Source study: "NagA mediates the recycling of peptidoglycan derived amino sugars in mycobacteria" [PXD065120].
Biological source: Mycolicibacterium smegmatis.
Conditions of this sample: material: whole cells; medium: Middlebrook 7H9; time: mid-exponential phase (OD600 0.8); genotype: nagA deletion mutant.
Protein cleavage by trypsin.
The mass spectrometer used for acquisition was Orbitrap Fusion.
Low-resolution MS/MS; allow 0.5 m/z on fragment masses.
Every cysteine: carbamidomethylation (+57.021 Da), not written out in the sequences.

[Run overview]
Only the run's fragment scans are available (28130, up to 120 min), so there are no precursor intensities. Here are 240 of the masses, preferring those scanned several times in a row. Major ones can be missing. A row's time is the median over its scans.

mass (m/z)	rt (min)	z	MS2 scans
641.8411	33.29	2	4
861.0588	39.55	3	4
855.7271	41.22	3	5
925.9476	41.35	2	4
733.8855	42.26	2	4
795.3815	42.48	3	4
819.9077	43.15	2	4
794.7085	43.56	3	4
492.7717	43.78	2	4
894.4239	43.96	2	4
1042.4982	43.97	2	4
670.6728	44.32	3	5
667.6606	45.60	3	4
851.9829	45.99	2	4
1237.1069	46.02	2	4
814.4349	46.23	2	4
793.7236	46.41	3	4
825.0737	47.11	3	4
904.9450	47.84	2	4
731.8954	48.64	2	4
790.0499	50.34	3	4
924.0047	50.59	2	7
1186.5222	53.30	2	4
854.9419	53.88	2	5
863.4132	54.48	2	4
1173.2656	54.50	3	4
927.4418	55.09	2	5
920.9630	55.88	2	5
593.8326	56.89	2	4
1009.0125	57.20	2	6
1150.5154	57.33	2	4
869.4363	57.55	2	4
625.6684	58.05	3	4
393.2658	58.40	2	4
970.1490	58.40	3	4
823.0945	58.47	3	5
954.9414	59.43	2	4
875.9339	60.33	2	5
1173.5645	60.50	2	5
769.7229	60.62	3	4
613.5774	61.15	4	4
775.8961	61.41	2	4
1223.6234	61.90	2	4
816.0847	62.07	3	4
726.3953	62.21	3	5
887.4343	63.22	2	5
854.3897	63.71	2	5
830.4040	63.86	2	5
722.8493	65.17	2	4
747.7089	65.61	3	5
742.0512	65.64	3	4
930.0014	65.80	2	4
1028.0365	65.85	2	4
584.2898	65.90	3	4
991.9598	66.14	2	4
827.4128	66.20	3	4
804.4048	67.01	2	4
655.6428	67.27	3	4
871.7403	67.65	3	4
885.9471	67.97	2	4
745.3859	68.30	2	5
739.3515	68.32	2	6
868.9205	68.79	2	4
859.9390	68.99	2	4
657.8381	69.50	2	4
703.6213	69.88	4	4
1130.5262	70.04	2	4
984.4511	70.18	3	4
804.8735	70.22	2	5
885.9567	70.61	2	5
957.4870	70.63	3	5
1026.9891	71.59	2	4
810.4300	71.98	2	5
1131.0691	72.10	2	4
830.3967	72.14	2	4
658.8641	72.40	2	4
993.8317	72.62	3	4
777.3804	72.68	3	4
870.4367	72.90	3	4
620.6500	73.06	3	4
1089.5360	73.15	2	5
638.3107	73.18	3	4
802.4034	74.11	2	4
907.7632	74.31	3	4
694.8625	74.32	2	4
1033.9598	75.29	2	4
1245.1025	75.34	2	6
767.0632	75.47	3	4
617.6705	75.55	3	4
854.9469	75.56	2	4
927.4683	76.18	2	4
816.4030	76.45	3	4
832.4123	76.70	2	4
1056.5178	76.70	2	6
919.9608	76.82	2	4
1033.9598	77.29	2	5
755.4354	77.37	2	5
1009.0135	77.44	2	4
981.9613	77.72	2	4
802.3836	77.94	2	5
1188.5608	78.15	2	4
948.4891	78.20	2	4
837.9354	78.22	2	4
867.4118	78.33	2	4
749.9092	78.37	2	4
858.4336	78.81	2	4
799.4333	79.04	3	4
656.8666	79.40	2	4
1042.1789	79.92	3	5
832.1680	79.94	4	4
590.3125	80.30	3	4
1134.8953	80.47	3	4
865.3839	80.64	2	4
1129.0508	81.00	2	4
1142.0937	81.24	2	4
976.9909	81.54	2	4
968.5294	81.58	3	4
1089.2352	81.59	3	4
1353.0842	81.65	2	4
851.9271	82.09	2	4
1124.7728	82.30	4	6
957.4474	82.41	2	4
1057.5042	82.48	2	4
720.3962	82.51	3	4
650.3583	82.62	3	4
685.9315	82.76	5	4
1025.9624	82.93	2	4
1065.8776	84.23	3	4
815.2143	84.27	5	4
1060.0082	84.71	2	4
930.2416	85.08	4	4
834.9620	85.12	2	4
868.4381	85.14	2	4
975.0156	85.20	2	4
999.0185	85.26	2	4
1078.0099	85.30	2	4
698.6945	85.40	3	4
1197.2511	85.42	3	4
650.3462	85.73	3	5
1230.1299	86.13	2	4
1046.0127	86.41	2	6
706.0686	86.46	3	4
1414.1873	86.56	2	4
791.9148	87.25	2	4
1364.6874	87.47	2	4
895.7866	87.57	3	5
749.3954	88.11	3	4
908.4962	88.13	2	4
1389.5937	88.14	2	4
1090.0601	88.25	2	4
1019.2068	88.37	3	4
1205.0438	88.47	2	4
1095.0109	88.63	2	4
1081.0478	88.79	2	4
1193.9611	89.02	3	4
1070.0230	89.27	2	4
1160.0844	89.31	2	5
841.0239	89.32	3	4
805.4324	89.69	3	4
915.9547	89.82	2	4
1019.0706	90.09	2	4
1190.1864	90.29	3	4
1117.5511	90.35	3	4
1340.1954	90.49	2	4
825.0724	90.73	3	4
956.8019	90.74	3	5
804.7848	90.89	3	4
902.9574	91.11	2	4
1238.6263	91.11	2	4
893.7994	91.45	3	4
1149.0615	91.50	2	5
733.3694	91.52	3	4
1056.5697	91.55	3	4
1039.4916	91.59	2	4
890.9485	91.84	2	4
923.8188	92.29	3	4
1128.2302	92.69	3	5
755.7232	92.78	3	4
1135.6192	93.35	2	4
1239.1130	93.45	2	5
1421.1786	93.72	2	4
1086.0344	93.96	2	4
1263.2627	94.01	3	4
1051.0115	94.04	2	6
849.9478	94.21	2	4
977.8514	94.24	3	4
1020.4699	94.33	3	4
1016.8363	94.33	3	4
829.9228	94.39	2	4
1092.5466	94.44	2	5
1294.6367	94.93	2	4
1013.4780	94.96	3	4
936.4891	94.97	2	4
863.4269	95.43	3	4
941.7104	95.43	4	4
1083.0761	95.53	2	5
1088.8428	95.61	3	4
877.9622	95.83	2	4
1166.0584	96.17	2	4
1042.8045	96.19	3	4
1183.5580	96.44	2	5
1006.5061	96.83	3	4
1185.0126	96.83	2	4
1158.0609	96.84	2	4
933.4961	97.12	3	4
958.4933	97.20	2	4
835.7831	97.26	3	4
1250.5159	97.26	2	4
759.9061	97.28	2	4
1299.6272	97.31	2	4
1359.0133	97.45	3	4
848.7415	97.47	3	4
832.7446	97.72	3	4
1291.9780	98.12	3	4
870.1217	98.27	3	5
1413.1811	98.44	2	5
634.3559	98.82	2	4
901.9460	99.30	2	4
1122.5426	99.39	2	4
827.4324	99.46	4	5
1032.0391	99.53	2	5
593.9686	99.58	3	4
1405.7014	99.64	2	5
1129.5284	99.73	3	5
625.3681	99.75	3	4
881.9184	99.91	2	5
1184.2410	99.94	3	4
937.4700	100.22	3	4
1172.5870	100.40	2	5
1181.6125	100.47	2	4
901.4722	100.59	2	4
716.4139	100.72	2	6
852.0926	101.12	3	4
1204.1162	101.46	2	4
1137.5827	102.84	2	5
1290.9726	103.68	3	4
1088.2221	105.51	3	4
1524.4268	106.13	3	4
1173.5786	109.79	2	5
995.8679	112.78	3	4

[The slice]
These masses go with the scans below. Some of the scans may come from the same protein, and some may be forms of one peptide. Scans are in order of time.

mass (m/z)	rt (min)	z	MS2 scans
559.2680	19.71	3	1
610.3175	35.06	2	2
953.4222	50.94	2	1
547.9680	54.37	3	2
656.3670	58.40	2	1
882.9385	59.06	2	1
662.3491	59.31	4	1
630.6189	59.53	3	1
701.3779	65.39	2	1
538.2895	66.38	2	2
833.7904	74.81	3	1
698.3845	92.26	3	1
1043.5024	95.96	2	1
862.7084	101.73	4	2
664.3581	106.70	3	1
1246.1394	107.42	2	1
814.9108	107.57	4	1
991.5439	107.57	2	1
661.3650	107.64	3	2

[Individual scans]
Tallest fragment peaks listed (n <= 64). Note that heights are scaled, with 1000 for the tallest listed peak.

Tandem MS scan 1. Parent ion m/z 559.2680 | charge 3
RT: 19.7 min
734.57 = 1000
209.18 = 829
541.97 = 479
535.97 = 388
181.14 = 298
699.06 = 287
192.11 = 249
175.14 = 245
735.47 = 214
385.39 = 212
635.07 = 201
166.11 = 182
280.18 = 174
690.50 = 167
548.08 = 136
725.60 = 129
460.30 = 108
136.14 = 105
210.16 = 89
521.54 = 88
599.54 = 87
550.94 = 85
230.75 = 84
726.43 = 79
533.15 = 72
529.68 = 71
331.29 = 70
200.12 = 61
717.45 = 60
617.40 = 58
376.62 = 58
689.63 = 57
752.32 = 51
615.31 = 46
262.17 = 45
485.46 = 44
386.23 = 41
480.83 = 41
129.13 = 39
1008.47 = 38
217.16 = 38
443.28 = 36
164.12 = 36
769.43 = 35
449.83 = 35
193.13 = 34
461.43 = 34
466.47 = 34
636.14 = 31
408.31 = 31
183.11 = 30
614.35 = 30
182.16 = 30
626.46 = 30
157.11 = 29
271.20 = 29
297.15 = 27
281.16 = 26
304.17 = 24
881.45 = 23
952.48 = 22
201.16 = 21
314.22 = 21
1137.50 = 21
Peak assignments: y1 +R 175.14, y2 +R 331.29, y2++ 166.11, y3 +E 460.30, y3++ 230.75, y6 +HGD 769.43, y6++ 385.39, y7++ +E 449.83, y8++ +A 485.46, y9++ +L 541.97, y10++ +D 599.54, y11++ +A 635.07, y12++ +Q 699.06, y13++ +A 734.57, y14+++ +H 535.97, b2 +AH 209.18, b3 +A 280.18, b4 +Q 408.31, y2-NH3 314.22, y5-H2O 614.35, y5-NH3 615.31, y13-H2O++ 725.60, b3-H2O 262.17, a2 181.14, y3 isotope 461.43
Candidates, best first:
1) AHAQADLAEHGDERR | 99%

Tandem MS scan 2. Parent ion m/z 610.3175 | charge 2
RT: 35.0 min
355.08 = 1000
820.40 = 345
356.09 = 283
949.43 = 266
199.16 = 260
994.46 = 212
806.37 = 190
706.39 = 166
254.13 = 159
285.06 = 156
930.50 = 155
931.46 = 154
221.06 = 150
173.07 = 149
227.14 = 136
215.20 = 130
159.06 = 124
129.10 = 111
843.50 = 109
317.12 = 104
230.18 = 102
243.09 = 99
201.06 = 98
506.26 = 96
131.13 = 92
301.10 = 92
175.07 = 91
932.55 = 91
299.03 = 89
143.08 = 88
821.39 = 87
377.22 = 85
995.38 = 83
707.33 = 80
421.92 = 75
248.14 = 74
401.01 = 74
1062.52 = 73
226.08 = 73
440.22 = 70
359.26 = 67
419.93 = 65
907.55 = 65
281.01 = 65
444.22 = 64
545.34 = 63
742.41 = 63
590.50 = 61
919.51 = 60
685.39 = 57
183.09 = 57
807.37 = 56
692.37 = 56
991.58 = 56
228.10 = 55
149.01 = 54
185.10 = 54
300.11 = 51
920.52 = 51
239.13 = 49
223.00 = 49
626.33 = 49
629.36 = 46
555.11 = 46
Peak assignments: y1 +R 175.07, y6 590.50, y8 +TD 806.37, y9 +I 919.51, b2 +SA 159.06, b3 +A 230.18, b4 +A 301.10, a2 131.13, a11 930.50, y8 isotope 807.37
Candidates, best first:
1) SAAAITDAVASSR | 90%

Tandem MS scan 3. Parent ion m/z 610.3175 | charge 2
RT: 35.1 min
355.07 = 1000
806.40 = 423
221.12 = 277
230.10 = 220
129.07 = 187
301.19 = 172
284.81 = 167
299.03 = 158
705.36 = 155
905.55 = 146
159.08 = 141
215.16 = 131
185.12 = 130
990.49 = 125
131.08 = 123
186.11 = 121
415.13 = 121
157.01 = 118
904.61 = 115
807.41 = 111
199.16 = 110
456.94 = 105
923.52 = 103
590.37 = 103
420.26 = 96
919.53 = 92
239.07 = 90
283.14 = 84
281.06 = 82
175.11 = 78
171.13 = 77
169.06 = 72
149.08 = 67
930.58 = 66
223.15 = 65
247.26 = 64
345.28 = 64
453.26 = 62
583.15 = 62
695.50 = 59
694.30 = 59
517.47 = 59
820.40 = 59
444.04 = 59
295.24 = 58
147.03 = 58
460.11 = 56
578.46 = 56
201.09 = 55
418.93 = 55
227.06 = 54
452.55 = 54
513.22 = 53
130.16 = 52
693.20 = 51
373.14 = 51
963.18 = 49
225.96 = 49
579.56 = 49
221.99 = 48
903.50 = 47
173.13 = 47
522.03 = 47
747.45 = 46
Same precursor as scan 2 and at about the same time. Recurring here: that scan's b2, b3, b4, y1, y6, y8 and y9.
Peak assignments: y1 +R 175.11, y4 +ASS 420.26, y6 +AV 590.37, y7 +D 705.36, y8 +T 806.40, y9 +I 919.53, y10 +A 990.49, b2 +SA 159.08, b3 +A 230.10, b4 +A 301.19, b4-H2O 283.14, a2 131.08, a11 930.58, y8 isotope 807.41
Candidates, best first:
1) SAAAITDAVASSR | 99%

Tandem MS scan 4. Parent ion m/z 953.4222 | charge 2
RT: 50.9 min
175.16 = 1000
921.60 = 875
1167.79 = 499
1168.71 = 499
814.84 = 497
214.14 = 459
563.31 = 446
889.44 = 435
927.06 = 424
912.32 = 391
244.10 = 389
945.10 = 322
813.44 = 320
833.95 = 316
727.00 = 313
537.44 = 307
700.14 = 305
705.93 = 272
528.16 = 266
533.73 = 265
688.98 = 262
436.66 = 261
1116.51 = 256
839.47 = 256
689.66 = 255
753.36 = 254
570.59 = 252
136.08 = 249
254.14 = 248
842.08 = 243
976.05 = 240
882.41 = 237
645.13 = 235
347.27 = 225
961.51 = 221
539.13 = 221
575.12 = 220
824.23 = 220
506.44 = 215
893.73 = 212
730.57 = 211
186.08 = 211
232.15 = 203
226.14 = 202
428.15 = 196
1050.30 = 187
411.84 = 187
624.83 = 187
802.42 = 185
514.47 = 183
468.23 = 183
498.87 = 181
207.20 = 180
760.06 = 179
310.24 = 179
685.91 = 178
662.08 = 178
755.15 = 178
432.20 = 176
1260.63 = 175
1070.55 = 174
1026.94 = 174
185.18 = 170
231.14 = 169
Peak assignments: y1 +R 175.16, y5 563.31, y7 +LH 813.44, y9 +WA 1070.55, y10 +P 1167.79
Candidates, best first:
1) FM(+15.99)NESNPWALHGMAER | 99%

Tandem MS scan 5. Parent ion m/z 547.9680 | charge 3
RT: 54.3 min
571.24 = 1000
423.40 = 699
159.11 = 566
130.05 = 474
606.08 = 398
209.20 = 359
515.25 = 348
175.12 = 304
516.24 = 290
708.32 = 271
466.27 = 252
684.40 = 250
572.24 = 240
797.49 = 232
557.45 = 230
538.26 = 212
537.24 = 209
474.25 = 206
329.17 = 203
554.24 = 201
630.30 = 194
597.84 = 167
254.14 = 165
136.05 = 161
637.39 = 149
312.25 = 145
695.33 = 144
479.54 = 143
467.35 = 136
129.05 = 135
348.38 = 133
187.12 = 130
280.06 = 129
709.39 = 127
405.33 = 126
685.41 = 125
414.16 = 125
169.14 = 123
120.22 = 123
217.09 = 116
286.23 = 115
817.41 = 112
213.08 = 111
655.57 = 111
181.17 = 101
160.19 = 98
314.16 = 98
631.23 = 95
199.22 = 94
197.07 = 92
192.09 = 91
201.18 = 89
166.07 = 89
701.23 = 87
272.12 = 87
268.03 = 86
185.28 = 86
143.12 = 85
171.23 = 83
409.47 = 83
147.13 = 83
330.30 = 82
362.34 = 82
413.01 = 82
Peak assignments: y1 +R 175.12, y4 +PMA 474.25, y5 +P 571.24, y6 +I 684.40, y7 +L 797.49, b2 +AH 209.20, b3 +A 280.06, b7 708.32, b8++ +H 423.40, y5-NH3 554.24, a5 or b13+++ 466.27, y5 isotope 572.24, y6 isotope 685.41, b7 isotope 709.39
Candidates, best first:
1) AHATLVDHLIPPMAR | 99%

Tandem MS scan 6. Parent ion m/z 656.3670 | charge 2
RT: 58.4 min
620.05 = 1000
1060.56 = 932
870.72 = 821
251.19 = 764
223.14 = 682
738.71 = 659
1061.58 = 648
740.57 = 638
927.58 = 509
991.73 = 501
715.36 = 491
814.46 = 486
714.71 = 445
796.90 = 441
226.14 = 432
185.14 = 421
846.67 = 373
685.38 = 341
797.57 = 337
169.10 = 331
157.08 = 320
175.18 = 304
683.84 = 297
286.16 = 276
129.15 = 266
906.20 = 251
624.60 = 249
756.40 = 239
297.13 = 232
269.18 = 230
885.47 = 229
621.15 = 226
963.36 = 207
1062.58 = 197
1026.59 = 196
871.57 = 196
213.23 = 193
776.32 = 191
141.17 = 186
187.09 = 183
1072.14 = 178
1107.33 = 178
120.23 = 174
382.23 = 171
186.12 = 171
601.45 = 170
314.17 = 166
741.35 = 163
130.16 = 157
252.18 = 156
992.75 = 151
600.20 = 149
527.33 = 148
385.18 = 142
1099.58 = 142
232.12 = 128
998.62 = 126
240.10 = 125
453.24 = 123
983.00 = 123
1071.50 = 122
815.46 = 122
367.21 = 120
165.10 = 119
Peak assignments: y1 +R 175.18, y6 715.36, y7 +V 814.46, y8 +L 927.58, y9 +V 1026.59, b2 +EG 187.09, b3 +V 286.16, y1-H2O 157.08, b2-H2O 169.10, b4-H2O 367.21, b4 or y3 385.18, y7 isotope 815.46
Candidates, best first:
1) EGVVLVDQSPIR | 99%

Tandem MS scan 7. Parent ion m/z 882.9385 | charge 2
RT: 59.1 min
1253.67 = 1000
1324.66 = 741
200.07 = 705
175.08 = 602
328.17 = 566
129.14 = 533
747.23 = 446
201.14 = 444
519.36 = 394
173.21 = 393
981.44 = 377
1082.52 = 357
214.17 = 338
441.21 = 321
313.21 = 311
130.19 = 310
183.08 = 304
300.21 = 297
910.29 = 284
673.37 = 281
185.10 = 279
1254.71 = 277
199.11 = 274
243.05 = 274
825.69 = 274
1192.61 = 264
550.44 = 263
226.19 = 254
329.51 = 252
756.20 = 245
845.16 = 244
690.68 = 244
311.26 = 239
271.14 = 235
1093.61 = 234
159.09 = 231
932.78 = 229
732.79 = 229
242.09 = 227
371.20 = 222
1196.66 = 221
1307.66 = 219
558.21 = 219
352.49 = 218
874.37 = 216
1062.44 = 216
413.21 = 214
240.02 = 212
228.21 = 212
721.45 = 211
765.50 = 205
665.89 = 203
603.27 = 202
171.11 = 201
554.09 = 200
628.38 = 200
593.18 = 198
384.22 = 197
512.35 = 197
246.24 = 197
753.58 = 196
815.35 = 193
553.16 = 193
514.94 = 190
Peak assignments: y1 +R 175.08, y4 +ALC 519.36, y6 +VE 747.23, y7 +Y 910.29, y8 +A 981.44, y9 +T 1082.52, y10 +N 1196.66, y11 +G 1253.67, y12 +A 1324.66, b2 +AQ 200.07, b3 +Q 328.17, b4 +L 441.21, b5 +A 512.35, b2-NH3 183.08, a3 300.21, a4 413.21, y11 isotope 1254.71
Candidates, best first:
1) AQQLAGNTAYVEALCR | 99%

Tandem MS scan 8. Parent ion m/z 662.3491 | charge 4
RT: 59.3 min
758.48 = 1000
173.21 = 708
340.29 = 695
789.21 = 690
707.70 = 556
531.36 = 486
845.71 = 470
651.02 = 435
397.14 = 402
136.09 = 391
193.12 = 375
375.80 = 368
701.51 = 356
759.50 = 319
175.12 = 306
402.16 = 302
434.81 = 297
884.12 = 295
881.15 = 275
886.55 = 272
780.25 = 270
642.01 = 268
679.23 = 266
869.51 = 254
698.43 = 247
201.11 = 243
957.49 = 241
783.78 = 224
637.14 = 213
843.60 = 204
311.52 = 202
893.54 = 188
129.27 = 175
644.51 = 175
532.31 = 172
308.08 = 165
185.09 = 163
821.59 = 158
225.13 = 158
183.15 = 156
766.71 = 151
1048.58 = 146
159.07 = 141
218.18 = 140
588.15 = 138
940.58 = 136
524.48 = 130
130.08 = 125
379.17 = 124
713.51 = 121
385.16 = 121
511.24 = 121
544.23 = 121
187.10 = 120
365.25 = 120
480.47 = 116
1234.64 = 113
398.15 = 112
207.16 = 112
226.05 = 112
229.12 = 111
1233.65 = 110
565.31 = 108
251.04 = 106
Peak assignments: y1 +R 175.12, y3 +NL 402.16, y4 +E 531.36, y5 +L 644.51, y6 +G 701.51, y7 +G 758.48, y8 +Q 886.55, y9 +A 957.49, y11 +YL 1233.65, b2 +HS 225.13, b4 +TA 397.14, b7 +PQG 679.23, b7++ 340.29, b8++ +A 375.80, b9 +A 821.59, b13++ 651.02, b14++ +I 707.70, b15++ +Y 789.21, b16++ +L 845.71, b17++ +A 881.15, y3-NH3 385.16, y8-NH3 869.51, b2-H2O 207.16, b3-H2O 308.08, b4-H2O 379.17, b13-H2O++ 642.01, b14-H2O++ 698.43, Imm-Y 136.09, b4 isotope 398.15, y4 isotope 532.31, y7 isotope 759.50
Candidates, best first:
1) HSTAPQGAALQTHIYLAQGGLENLR | 99%

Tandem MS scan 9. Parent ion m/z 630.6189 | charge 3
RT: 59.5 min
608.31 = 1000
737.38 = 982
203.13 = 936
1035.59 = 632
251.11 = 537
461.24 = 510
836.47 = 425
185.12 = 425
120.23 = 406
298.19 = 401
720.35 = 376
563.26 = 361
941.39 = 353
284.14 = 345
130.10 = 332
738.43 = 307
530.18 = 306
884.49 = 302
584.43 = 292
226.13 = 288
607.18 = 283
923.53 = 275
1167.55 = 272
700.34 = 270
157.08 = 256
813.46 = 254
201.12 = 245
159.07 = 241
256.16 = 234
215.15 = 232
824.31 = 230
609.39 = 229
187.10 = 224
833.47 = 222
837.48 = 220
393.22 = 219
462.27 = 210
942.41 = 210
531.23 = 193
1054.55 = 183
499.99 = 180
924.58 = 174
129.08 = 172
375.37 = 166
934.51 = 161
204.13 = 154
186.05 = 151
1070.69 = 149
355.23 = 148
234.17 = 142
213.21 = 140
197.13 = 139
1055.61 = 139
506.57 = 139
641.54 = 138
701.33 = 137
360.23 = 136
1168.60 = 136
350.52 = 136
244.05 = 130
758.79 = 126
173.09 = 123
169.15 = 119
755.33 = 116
Relative to scan 4, this peptide measures about 15.99 Da lighter. Shared peaks include that scan's y5, y7, y9 and y10.
Peak assignments: y3 +AER 375.37, y5 +GM 563.26, y6 +H 700.34, y7 +L 813.46, y8 +A 884.49, y9 +W 1070.69, y10 +P 1167.55, y10++ 584.43, y11++ +N 641.54, b3 +FMN 393.22, b13++ 758.79, y1-H2O 157.08, b9-H2O++ 530.18, a2 251.11, Imm-F 120.23, Imm-W 159.07, y6 isotope 701.33, y10 isotope 1168.60
Candidates, best first:
1) FMNESNPWALHGMAER | 99%

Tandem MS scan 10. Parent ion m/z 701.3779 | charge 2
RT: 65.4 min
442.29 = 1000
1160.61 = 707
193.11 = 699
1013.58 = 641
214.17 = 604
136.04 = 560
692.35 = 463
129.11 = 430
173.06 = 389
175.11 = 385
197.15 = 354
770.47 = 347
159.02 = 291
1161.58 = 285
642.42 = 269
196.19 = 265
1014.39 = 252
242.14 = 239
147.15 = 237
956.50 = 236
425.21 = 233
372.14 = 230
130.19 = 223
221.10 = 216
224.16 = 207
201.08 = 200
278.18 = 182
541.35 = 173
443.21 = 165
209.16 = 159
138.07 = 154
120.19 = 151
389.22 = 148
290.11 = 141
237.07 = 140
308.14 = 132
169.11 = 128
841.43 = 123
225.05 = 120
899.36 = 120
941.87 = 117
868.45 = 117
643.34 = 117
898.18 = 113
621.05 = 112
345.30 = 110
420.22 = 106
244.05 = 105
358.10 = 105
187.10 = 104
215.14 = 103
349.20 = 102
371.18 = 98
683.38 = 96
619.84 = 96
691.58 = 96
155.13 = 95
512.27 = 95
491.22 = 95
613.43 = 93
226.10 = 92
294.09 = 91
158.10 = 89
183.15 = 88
Peak assignments: y1 +R 175.11, y3 +GL 345.30, y4 +P 442.29, y5 +V 541.35, y6 +T 642.42, y7 +Q 770.47, y8 +E 899.36, y9 +G 956.50, y10 +G 1013.58, y11 +F 1160.61, b2 +QL 242.14, b3 +F 389.22, y1-NH3 158.10, b2-H2O 224.16, b3-H2O 371.18, b3-NH3 372.14, a2 214.17, precursor-H2O++ 692.35, Imm-F 120.19, y4 isotope 443.21, y6 isotope 643.34, y10 isotope 1014.39, y11 isotope 1161.58
Candidates, best first:
1) QLFGGEQTVPGLR | 99%

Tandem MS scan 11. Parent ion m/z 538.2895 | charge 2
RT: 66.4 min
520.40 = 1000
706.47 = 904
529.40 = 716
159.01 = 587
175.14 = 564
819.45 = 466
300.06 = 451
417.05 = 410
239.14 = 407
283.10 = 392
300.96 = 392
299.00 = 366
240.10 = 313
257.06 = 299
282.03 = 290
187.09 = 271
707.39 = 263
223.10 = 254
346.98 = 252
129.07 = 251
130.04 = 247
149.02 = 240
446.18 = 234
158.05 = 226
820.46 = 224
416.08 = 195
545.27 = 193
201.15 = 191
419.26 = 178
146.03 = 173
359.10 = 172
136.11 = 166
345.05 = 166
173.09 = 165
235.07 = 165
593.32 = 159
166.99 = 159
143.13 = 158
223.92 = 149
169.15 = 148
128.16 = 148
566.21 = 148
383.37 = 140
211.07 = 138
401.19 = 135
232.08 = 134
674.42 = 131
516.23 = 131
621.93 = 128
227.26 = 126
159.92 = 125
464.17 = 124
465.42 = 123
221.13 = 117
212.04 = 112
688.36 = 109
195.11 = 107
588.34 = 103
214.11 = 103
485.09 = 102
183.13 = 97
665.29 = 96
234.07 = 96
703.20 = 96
Peak assignments: y1 +R 175.14, y3 +LM 419.26, y4 +T 520.40, y5 +W 706.47, y6 +I 819.45, b2 +QQ 257.06, b2-H2O 239.14, precursor-H2O++ 529.40, Imm-W 159.01, y5 isotope 707.39, y6 isotope 820.46
Candidates, best first:
1) QQIWTLMR | 99%

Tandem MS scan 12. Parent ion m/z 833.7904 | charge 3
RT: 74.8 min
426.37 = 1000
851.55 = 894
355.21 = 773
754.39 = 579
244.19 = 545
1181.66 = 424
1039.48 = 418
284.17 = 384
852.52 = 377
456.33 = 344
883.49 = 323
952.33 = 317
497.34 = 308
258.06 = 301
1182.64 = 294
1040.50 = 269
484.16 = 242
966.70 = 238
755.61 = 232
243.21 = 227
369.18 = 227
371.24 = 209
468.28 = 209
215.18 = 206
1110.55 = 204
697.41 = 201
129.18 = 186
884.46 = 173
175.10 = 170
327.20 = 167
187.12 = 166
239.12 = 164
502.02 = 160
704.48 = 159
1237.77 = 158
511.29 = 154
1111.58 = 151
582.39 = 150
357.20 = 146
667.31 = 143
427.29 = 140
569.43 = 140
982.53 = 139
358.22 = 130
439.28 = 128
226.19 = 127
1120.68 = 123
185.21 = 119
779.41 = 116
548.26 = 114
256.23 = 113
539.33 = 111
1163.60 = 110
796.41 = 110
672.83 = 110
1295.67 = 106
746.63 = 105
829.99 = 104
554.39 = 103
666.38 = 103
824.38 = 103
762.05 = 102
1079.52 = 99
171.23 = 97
Peak assignments: y1 +R 175.10, y4 +PAI 456.33, y5 +L 569.43, y6 +K 697.41, y7 +G 754.39, y8 +P 851.55, y8++ 426.37, y9 +D 966.70, y12 +SAL 1237.77, y16++ 829.99, y18++ +DE 952.33, y19+++ +L 672.83, y22+++ +EQL 796.41, b2 +LE 243.21, b3 +Q 371.24, b10 1163.60, b10++ 582.39, y4-NH3 439.28, b12-H2O++ 666.38, a2 215.18, y8 isotope 852.52
Candidates, best first:
1) LEQLLDEHANVSALDPGKLPAIR | 99%

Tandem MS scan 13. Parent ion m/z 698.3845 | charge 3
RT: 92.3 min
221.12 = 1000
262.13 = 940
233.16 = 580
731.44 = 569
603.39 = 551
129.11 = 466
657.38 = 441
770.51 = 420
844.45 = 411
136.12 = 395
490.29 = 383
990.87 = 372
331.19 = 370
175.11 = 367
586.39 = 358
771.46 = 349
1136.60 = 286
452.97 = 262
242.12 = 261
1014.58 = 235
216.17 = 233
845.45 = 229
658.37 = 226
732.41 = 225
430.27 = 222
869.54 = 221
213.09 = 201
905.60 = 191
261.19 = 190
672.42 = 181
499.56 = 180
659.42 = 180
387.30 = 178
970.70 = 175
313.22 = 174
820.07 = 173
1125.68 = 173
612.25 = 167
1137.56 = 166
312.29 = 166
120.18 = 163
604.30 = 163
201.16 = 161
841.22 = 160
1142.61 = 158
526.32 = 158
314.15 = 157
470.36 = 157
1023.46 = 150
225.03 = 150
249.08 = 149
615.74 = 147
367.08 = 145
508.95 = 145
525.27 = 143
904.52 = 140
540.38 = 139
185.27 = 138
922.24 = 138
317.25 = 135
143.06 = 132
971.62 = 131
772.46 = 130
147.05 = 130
Peak assignments: y1 +R 175.11, y2 +S 262.13, y4 +ID 490.29, y5 +L 603.39, y6 +Q 731.44, y7 +L 844.45, y9 +GL 1014.58, y11 +GA 1142.61, y19++ 990.87, b2 +IF 261.19, b11++ 540.38, b12 +G 1136.60, y11-NH3 1125.68, b4-H2O 387.30, b8-H2O 770.51, a2 233.16, Imm-F 120.18, Imm-Y 136.12, y5 isotope 604.30, y7 isotope 845.45, b12 isotope 1137.56
Candidates, best first:
1) IFGSKPGTYGAGLLQLIDSR | 99%

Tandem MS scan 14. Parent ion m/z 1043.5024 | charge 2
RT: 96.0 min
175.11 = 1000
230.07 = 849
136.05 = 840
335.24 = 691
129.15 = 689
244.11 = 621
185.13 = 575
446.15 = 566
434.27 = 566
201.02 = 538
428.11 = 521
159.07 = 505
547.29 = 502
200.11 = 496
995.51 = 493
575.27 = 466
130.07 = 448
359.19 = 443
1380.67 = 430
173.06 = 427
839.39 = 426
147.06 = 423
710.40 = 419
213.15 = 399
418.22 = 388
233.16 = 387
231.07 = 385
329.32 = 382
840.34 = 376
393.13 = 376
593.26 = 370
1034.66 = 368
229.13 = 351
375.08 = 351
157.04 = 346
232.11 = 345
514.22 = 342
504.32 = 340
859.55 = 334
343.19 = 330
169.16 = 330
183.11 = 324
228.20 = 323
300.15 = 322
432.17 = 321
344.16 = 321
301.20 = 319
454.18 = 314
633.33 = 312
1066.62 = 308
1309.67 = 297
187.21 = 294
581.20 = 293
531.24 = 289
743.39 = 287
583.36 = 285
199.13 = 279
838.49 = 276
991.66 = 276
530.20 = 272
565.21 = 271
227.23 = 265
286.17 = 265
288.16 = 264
Peak assignments: y1 +K 147.06, y3 +TS 335.24, y4 +V 434.27, y5 +L 547.29, y6 +Y 710.40, y7 +E 839.39, y9 +GV 995.51, y10 +A 1066.62, y12 +EN 1309.67, y13 +A 1380.67, b4 375.08, b5 +A 446.15, b6 +F 593.26, y5-NH3 530.20, b5-H2O 428.11, a2 175.11, a6 565.21, precursor-H2O++ 1034.66, Imm-Y 136.05
Candidates, best first:
1) SDDGAFLAENAGVEYLVTSK | 99%

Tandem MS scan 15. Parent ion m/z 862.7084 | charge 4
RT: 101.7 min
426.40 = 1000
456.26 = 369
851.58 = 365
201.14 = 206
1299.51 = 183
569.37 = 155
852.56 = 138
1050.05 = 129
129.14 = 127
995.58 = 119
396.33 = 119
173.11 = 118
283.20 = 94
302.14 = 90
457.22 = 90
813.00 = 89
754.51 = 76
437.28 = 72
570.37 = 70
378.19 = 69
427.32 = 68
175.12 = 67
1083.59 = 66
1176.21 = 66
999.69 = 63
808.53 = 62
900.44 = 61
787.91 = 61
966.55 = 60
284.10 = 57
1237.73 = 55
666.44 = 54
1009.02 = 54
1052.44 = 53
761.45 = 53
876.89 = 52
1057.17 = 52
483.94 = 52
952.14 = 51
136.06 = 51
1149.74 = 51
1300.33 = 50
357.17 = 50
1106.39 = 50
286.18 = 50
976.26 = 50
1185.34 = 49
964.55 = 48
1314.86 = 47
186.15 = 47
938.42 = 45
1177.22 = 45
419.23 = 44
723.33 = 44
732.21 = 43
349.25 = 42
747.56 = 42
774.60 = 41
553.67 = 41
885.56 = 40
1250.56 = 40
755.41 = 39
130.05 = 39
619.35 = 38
Against scan 12, the neutral mass is about 948.46 Da heavier. Recurring here: that scan's y4, y5, y7, y8, y8++, y9, y12 and y18++.
Peak assignments: y1 +R 175.12, y4 +PAI 456.26, y5 +L 569.37, y6++ +K 349.25, y7 +G 754.51, y8 +P 851.58, y8++ 426.40, y9 +D 966.55, y9++ 483.94, y12 +SAL 1237.73, y15++ +ANV 761.45, y18++ +DEH 952.14, y28+++ 995.58, y29+++ +Y 1050.05, b2 +AE 201.14, b3 +T 302.14, b21++ 1149.74, b24++ +ALD 1299.51, a2 173.11, Imm-Y 136.06, y4 isotope 457.22, y5 isotope 570.37, y7 isotope 755.41, y8 isotope 852.56
Candidates, best first:
1) AETYGDIAKLEQLLDEHANVSALDPGKLPAIR | 99%

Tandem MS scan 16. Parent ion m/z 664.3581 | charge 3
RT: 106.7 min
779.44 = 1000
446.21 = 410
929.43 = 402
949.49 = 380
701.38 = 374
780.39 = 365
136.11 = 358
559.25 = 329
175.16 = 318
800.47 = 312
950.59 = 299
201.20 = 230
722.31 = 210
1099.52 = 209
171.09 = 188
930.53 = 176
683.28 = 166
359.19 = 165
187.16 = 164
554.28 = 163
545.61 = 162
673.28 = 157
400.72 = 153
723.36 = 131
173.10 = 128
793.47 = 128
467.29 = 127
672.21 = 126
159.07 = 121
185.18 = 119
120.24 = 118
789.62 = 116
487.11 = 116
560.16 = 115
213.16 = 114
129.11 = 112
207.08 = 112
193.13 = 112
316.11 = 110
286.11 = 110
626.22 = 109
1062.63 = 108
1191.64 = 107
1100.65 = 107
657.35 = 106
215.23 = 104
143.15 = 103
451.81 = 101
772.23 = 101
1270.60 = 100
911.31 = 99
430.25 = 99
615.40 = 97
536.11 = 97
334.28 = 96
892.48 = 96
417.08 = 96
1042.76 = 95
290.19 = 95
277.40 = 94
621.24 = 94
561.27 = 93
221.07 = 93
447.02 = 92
Peak assignments: y1 +R 175.16, y3 +LA 359.19, y4 +S 446.21, y5 +L 559.25, y6 +Y 722.31, y7 +G 779.44, y8 +L 892.48, y9 +G 949.49, y10 +I 1062.63, y11 +E 1191.64, b4 467.29, b5 +S 554.28, b6 +F 701.38, b7 +V 800.47, b7++ 400.72, b8 +E 929.43, b10 +IG 1099.52, b2-H2O 221.07, b6-H2O 683.28, a6 673.28, Imm-Y 136.11, y4 isotope 447.02, y5 isotope 560.16, y7 isotope 780.39, b8 isotope 930.53, b10 isotope 1100.65
Candidates, best first:
1) HTLDSFVEIGLGYLSLAR | 99%

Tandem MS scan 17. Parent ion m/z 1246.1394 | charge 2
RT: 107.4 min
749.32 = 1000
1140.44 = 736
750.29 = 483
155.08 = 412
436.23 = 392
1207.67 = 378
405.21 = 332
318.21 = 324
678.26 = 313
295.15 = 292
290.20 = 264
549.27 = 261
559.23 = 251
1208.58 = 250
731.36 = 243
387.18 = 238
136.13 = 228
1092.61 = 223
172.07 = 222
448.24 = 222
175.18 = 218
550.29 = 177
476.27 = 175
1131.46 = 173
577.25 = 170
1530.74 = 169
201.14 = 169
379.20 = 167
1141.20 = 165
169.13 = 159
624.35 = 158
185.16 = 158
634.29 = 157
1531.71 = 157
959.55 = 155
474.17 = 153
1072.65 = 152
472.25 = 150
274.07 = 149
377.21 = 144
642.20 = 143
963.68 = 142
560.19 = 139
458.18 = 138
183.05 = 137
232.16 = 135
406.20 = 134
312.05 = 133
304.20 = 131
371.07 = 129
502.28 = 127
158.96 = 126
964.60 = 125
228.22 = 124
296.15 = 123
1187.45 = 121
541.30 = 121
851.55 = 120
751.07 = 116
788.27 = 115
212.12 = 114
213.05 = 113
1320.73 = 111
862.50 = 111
Peak assignments: y1 +R 175.18, y2 +G 232.16, y3 +F 379.20, y4 +G 436.23, y5 +L 549.27, y6 +E 678.26, y8 +AL 862.50, y9 +T 963.68, y10 +E 1092.61, y11 +D 1207.67, y12 +I 1320.73, y14 +PL 1530.74, y22++ 1140.44, a2 185.16, a5 502.28, Imm-Y 136.13, y11 isotope 1208.58, y14 isotope 1531.71
Candidates, best first:
1) LVPGYSATGDPLIDETALELGFGR | 98%

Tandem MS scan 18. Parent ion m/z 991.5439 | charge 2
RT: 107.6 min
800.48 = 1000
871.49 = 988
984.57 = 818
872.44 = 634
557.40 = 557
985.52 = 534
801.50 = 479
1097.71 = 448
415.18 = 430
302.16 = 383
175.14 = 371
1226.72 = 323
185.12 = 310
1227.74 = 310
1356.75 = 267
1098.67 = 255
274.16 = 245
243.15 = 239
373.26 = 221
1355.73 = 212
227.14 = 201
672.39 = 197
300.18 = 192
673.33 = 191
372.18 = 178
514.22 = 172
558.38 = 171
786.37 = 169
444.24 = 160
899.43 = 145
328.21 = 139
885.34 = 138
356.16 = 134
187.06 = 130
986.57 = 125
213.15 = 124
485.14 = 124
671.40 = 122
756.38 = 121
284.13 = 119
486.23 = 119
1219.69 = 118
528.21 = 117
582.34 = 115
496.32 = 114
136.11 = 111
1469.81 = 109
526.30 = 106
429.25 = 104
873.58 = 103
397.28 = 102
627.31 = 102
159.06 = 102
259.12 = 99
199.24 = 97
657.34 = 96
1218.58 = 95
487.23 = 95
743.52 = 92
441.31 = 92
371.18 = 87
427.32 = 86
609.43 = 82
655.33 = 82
Peak assignments: y1 +R 175.14, y2 +V 274.16, y3 +V 373.26, y4 +A 444.24, y5 +I 557.40, y6 +D 672.39, y7 +A 743.52, y8 +G 800.48, y9 +A 871.49, y10 +L 984.57, y11 +L 1097.71, y12 +E 1226.72, y13 +E 1355.73, b2 +LV 213.15, b3 +D 328.21, b5 +GE 514.22, b6 +L 627.31, b7 +E 756.38, b8 +E 885.34, y3-NH3 356.16, y6-NH3 655.33, b5-H2O 496.32, b6-H2O 609.43, a2 185.12, a3 300.18, y4-NH3 or y9-H2O++ 427.32, y5 isotope 558.38, y8 isotope 801.50, y9 isotope 872.44, y10 isotope 985.52, y11 isotope 1098.67, y12 isotope 1227.74
Candidates, best first:
1) LVDGELEELLAGADIAVVR | 99%

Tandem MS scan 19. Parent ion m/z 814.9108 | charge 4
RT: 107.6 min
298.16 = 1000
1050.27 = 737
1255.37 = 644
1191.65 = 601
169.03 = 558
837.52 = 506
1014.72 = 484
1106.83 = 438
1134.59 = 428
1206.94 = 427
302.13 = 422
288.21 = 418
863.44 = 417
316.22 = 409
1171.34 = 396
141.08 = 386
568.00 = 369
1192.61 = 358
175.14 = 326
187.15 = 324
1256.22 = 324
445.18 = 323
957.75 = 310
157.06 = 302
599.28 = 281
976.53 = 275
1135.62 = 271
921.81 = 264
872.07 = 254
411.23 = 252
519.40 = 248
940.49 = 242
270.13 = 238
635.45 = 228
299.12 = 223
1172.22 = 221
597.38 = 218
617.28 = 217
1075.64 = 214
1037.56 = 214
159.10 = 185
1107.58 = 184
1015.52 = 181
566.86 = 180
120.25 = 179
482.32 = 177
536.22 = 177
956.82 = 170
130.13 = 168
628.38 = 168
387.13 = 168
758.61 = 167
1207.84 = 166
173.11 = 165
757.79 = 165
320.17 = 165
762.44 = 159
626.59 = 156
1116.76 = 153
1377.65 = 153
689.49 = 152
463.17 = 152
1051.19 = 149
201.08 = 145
Peak assignments: y1 +R 175.14, y4 +FVD 536.22, y9 1037.56, y10 +P 1134.59, y10++ 568.00, y11 +G 1191.65, y12 +W 1377.65, y12++ 689.49, y16++ 921.81, y18++ +DA 1014.72, y19++ +A 1050.27, y20++ +L 1106.83, y21++ +E 1171.34, y22++ +A 1206.94, y23++ +P 1255.37, y23+++ 837.52, b2 +EW 316.22, b3 +F 463.17, b5 +AT 635.45, y1-H2O 157.06, b2-H2O 298.16, b3-H2O 445.18, b5-H2O 617.28, a2 288.21, y9++ or y4-NH3 519.40, b14++ or y13++ 757.79, y15++ or b16++ 872.07, y8 or b17++ 940.49, y17++ or b26+++ 956.82, Imm-F 120.25, Imm-W 159.10, y10 isotope 1135.62, y11 isotope 1192.61
Candidates, best first:
1) EWFATLPAELADAVVEHWGPPPGHLFVDR | 99%

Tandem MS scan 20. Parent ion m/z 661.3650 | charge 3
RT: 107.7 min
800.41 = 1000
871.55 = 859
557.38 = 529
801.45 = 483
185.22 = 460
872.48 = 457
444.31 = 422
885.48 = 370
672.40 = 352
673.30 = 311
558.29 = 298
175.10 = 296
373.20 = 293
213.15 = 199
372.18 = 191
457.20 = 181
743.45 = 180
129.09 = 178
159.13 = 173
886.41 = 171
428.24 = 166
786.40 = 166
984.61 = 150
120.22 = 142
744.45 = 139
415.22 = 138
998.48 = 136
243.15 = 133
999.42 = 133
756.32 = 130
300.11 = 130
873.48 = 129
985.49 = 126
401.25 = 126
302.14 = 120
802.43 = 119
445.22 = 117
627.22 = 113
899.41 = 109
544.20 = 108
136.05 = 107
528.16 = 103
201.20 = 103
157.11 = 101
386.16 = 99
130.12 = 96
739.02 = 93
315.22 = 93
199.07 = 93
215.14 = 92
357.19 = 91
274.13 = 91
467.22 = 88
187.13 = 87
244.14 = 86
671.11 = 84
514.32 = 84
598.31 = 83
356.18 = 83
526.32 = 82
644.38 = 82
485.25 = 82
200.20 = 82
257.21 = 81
The same neutral mass as scan 18, at another charge and at about the same time. The peaks in common include scan 18's y3, y4, y5, y6, y7, y8, y9 and y10.
Peak assignments: y1 +R 175.10, y2 +V 274.13, y3 +V 373.20, y3++ 187.13, y4 +A 444.31, y5 +I 557.38, y6 +D 672.40, y7 +A 743.45, y8 +G 800.41, y9 +A 871.55, y10 +L 984.61, b2 +LV 213.15, b5 +DGE 514.32, b7 +LE 756.32, b9 +EL 998.48, y1-H2O 157.11, y2-NH3 257.21, a2 185.22, a3 300.11, a4 357.19, y17++ or b8 885.48, y4 isotope 445.22, y8 isotope 801.45, y9 isotope 872.48
Candidates, best first:
1) LVDGELEELLAGADIAVVR | 99%

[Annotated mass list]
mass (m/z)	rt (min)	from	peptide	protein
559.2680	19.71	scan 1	AHAQADLAEHGDERR	cobN
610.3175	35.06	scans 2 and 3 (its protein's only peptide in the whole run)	SAAAITDAVASSR	Pyridoxal-dependent decarboxylase (I7GBI6) (rests on one peptide)
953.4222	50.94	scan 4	FM(+15.99)NESNPWALHGMAER	cobN
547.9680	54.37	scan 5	AHATLVDHLIPPMAR	cobN
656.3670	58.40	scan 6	EGVVLVDQSPIR	UvrABC system protein A (A0QNY8)
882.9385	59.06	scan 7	AQQLAGNTAYVEALCR	cobN
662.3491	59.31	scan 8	HSTAPQGAALQTHIYLAQGGLENLR	cobN
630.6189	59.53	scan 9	FMNESNPWALHGMAER	cobN
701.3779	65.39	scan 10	QLFGGEQTVPGLR	cobN
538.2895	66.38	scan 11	QQIWTLMR	cobN
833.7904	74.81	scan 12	LEQLLDEHANVSALDPGKLPAIR	cobN
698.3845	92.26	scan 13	IFGSKPGTYGAGLLQLIDSR	cobN
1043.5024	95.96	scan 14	SDDGAFLAENAGVEYLVTSK	Protein kinase (I7FNL3)
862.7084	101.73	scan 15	AETYGDIAKLEQLLDEHANVSALDPGKLPAIR	cobN
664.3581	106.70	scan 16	HTLDSFVEIGLGYLSLAR	UvrABC system protein A (A0QNY8)
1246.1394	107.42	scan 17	LVPGYSATGDPLIDETALELGFGR	DUF3027 domain-containing protein (A0R436)
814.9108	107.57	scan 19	EWFATLPAELADAVVEHWGPPPGHLFVDR	cobN
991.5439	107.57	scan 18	LVDGELEELLAGADIAVVR	cobN
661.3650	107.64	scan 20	LVDGELEELLAGADIAVVR	cobN

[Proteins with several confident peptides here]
- Scans 1, 4, 5, 7, 8, 9, 10, 11, 12, 13, 15, 18, 19 and 20: 12 peptides of Cobaltochelatase, CobN subunit (cobN, A0QZ17). These scans cover residues 42-60, 98-122, 176-191, 438-466, 586-640, 706-718, 957-971, 976-995 and 1162-1177 of its 1211 residues.
- Scans 6 and 16: 2 peptides of UvrABC system protein A (MSMEG_0211, A0QNY8). These scans cover residues 345-362 and 533-544 of its 787 residues.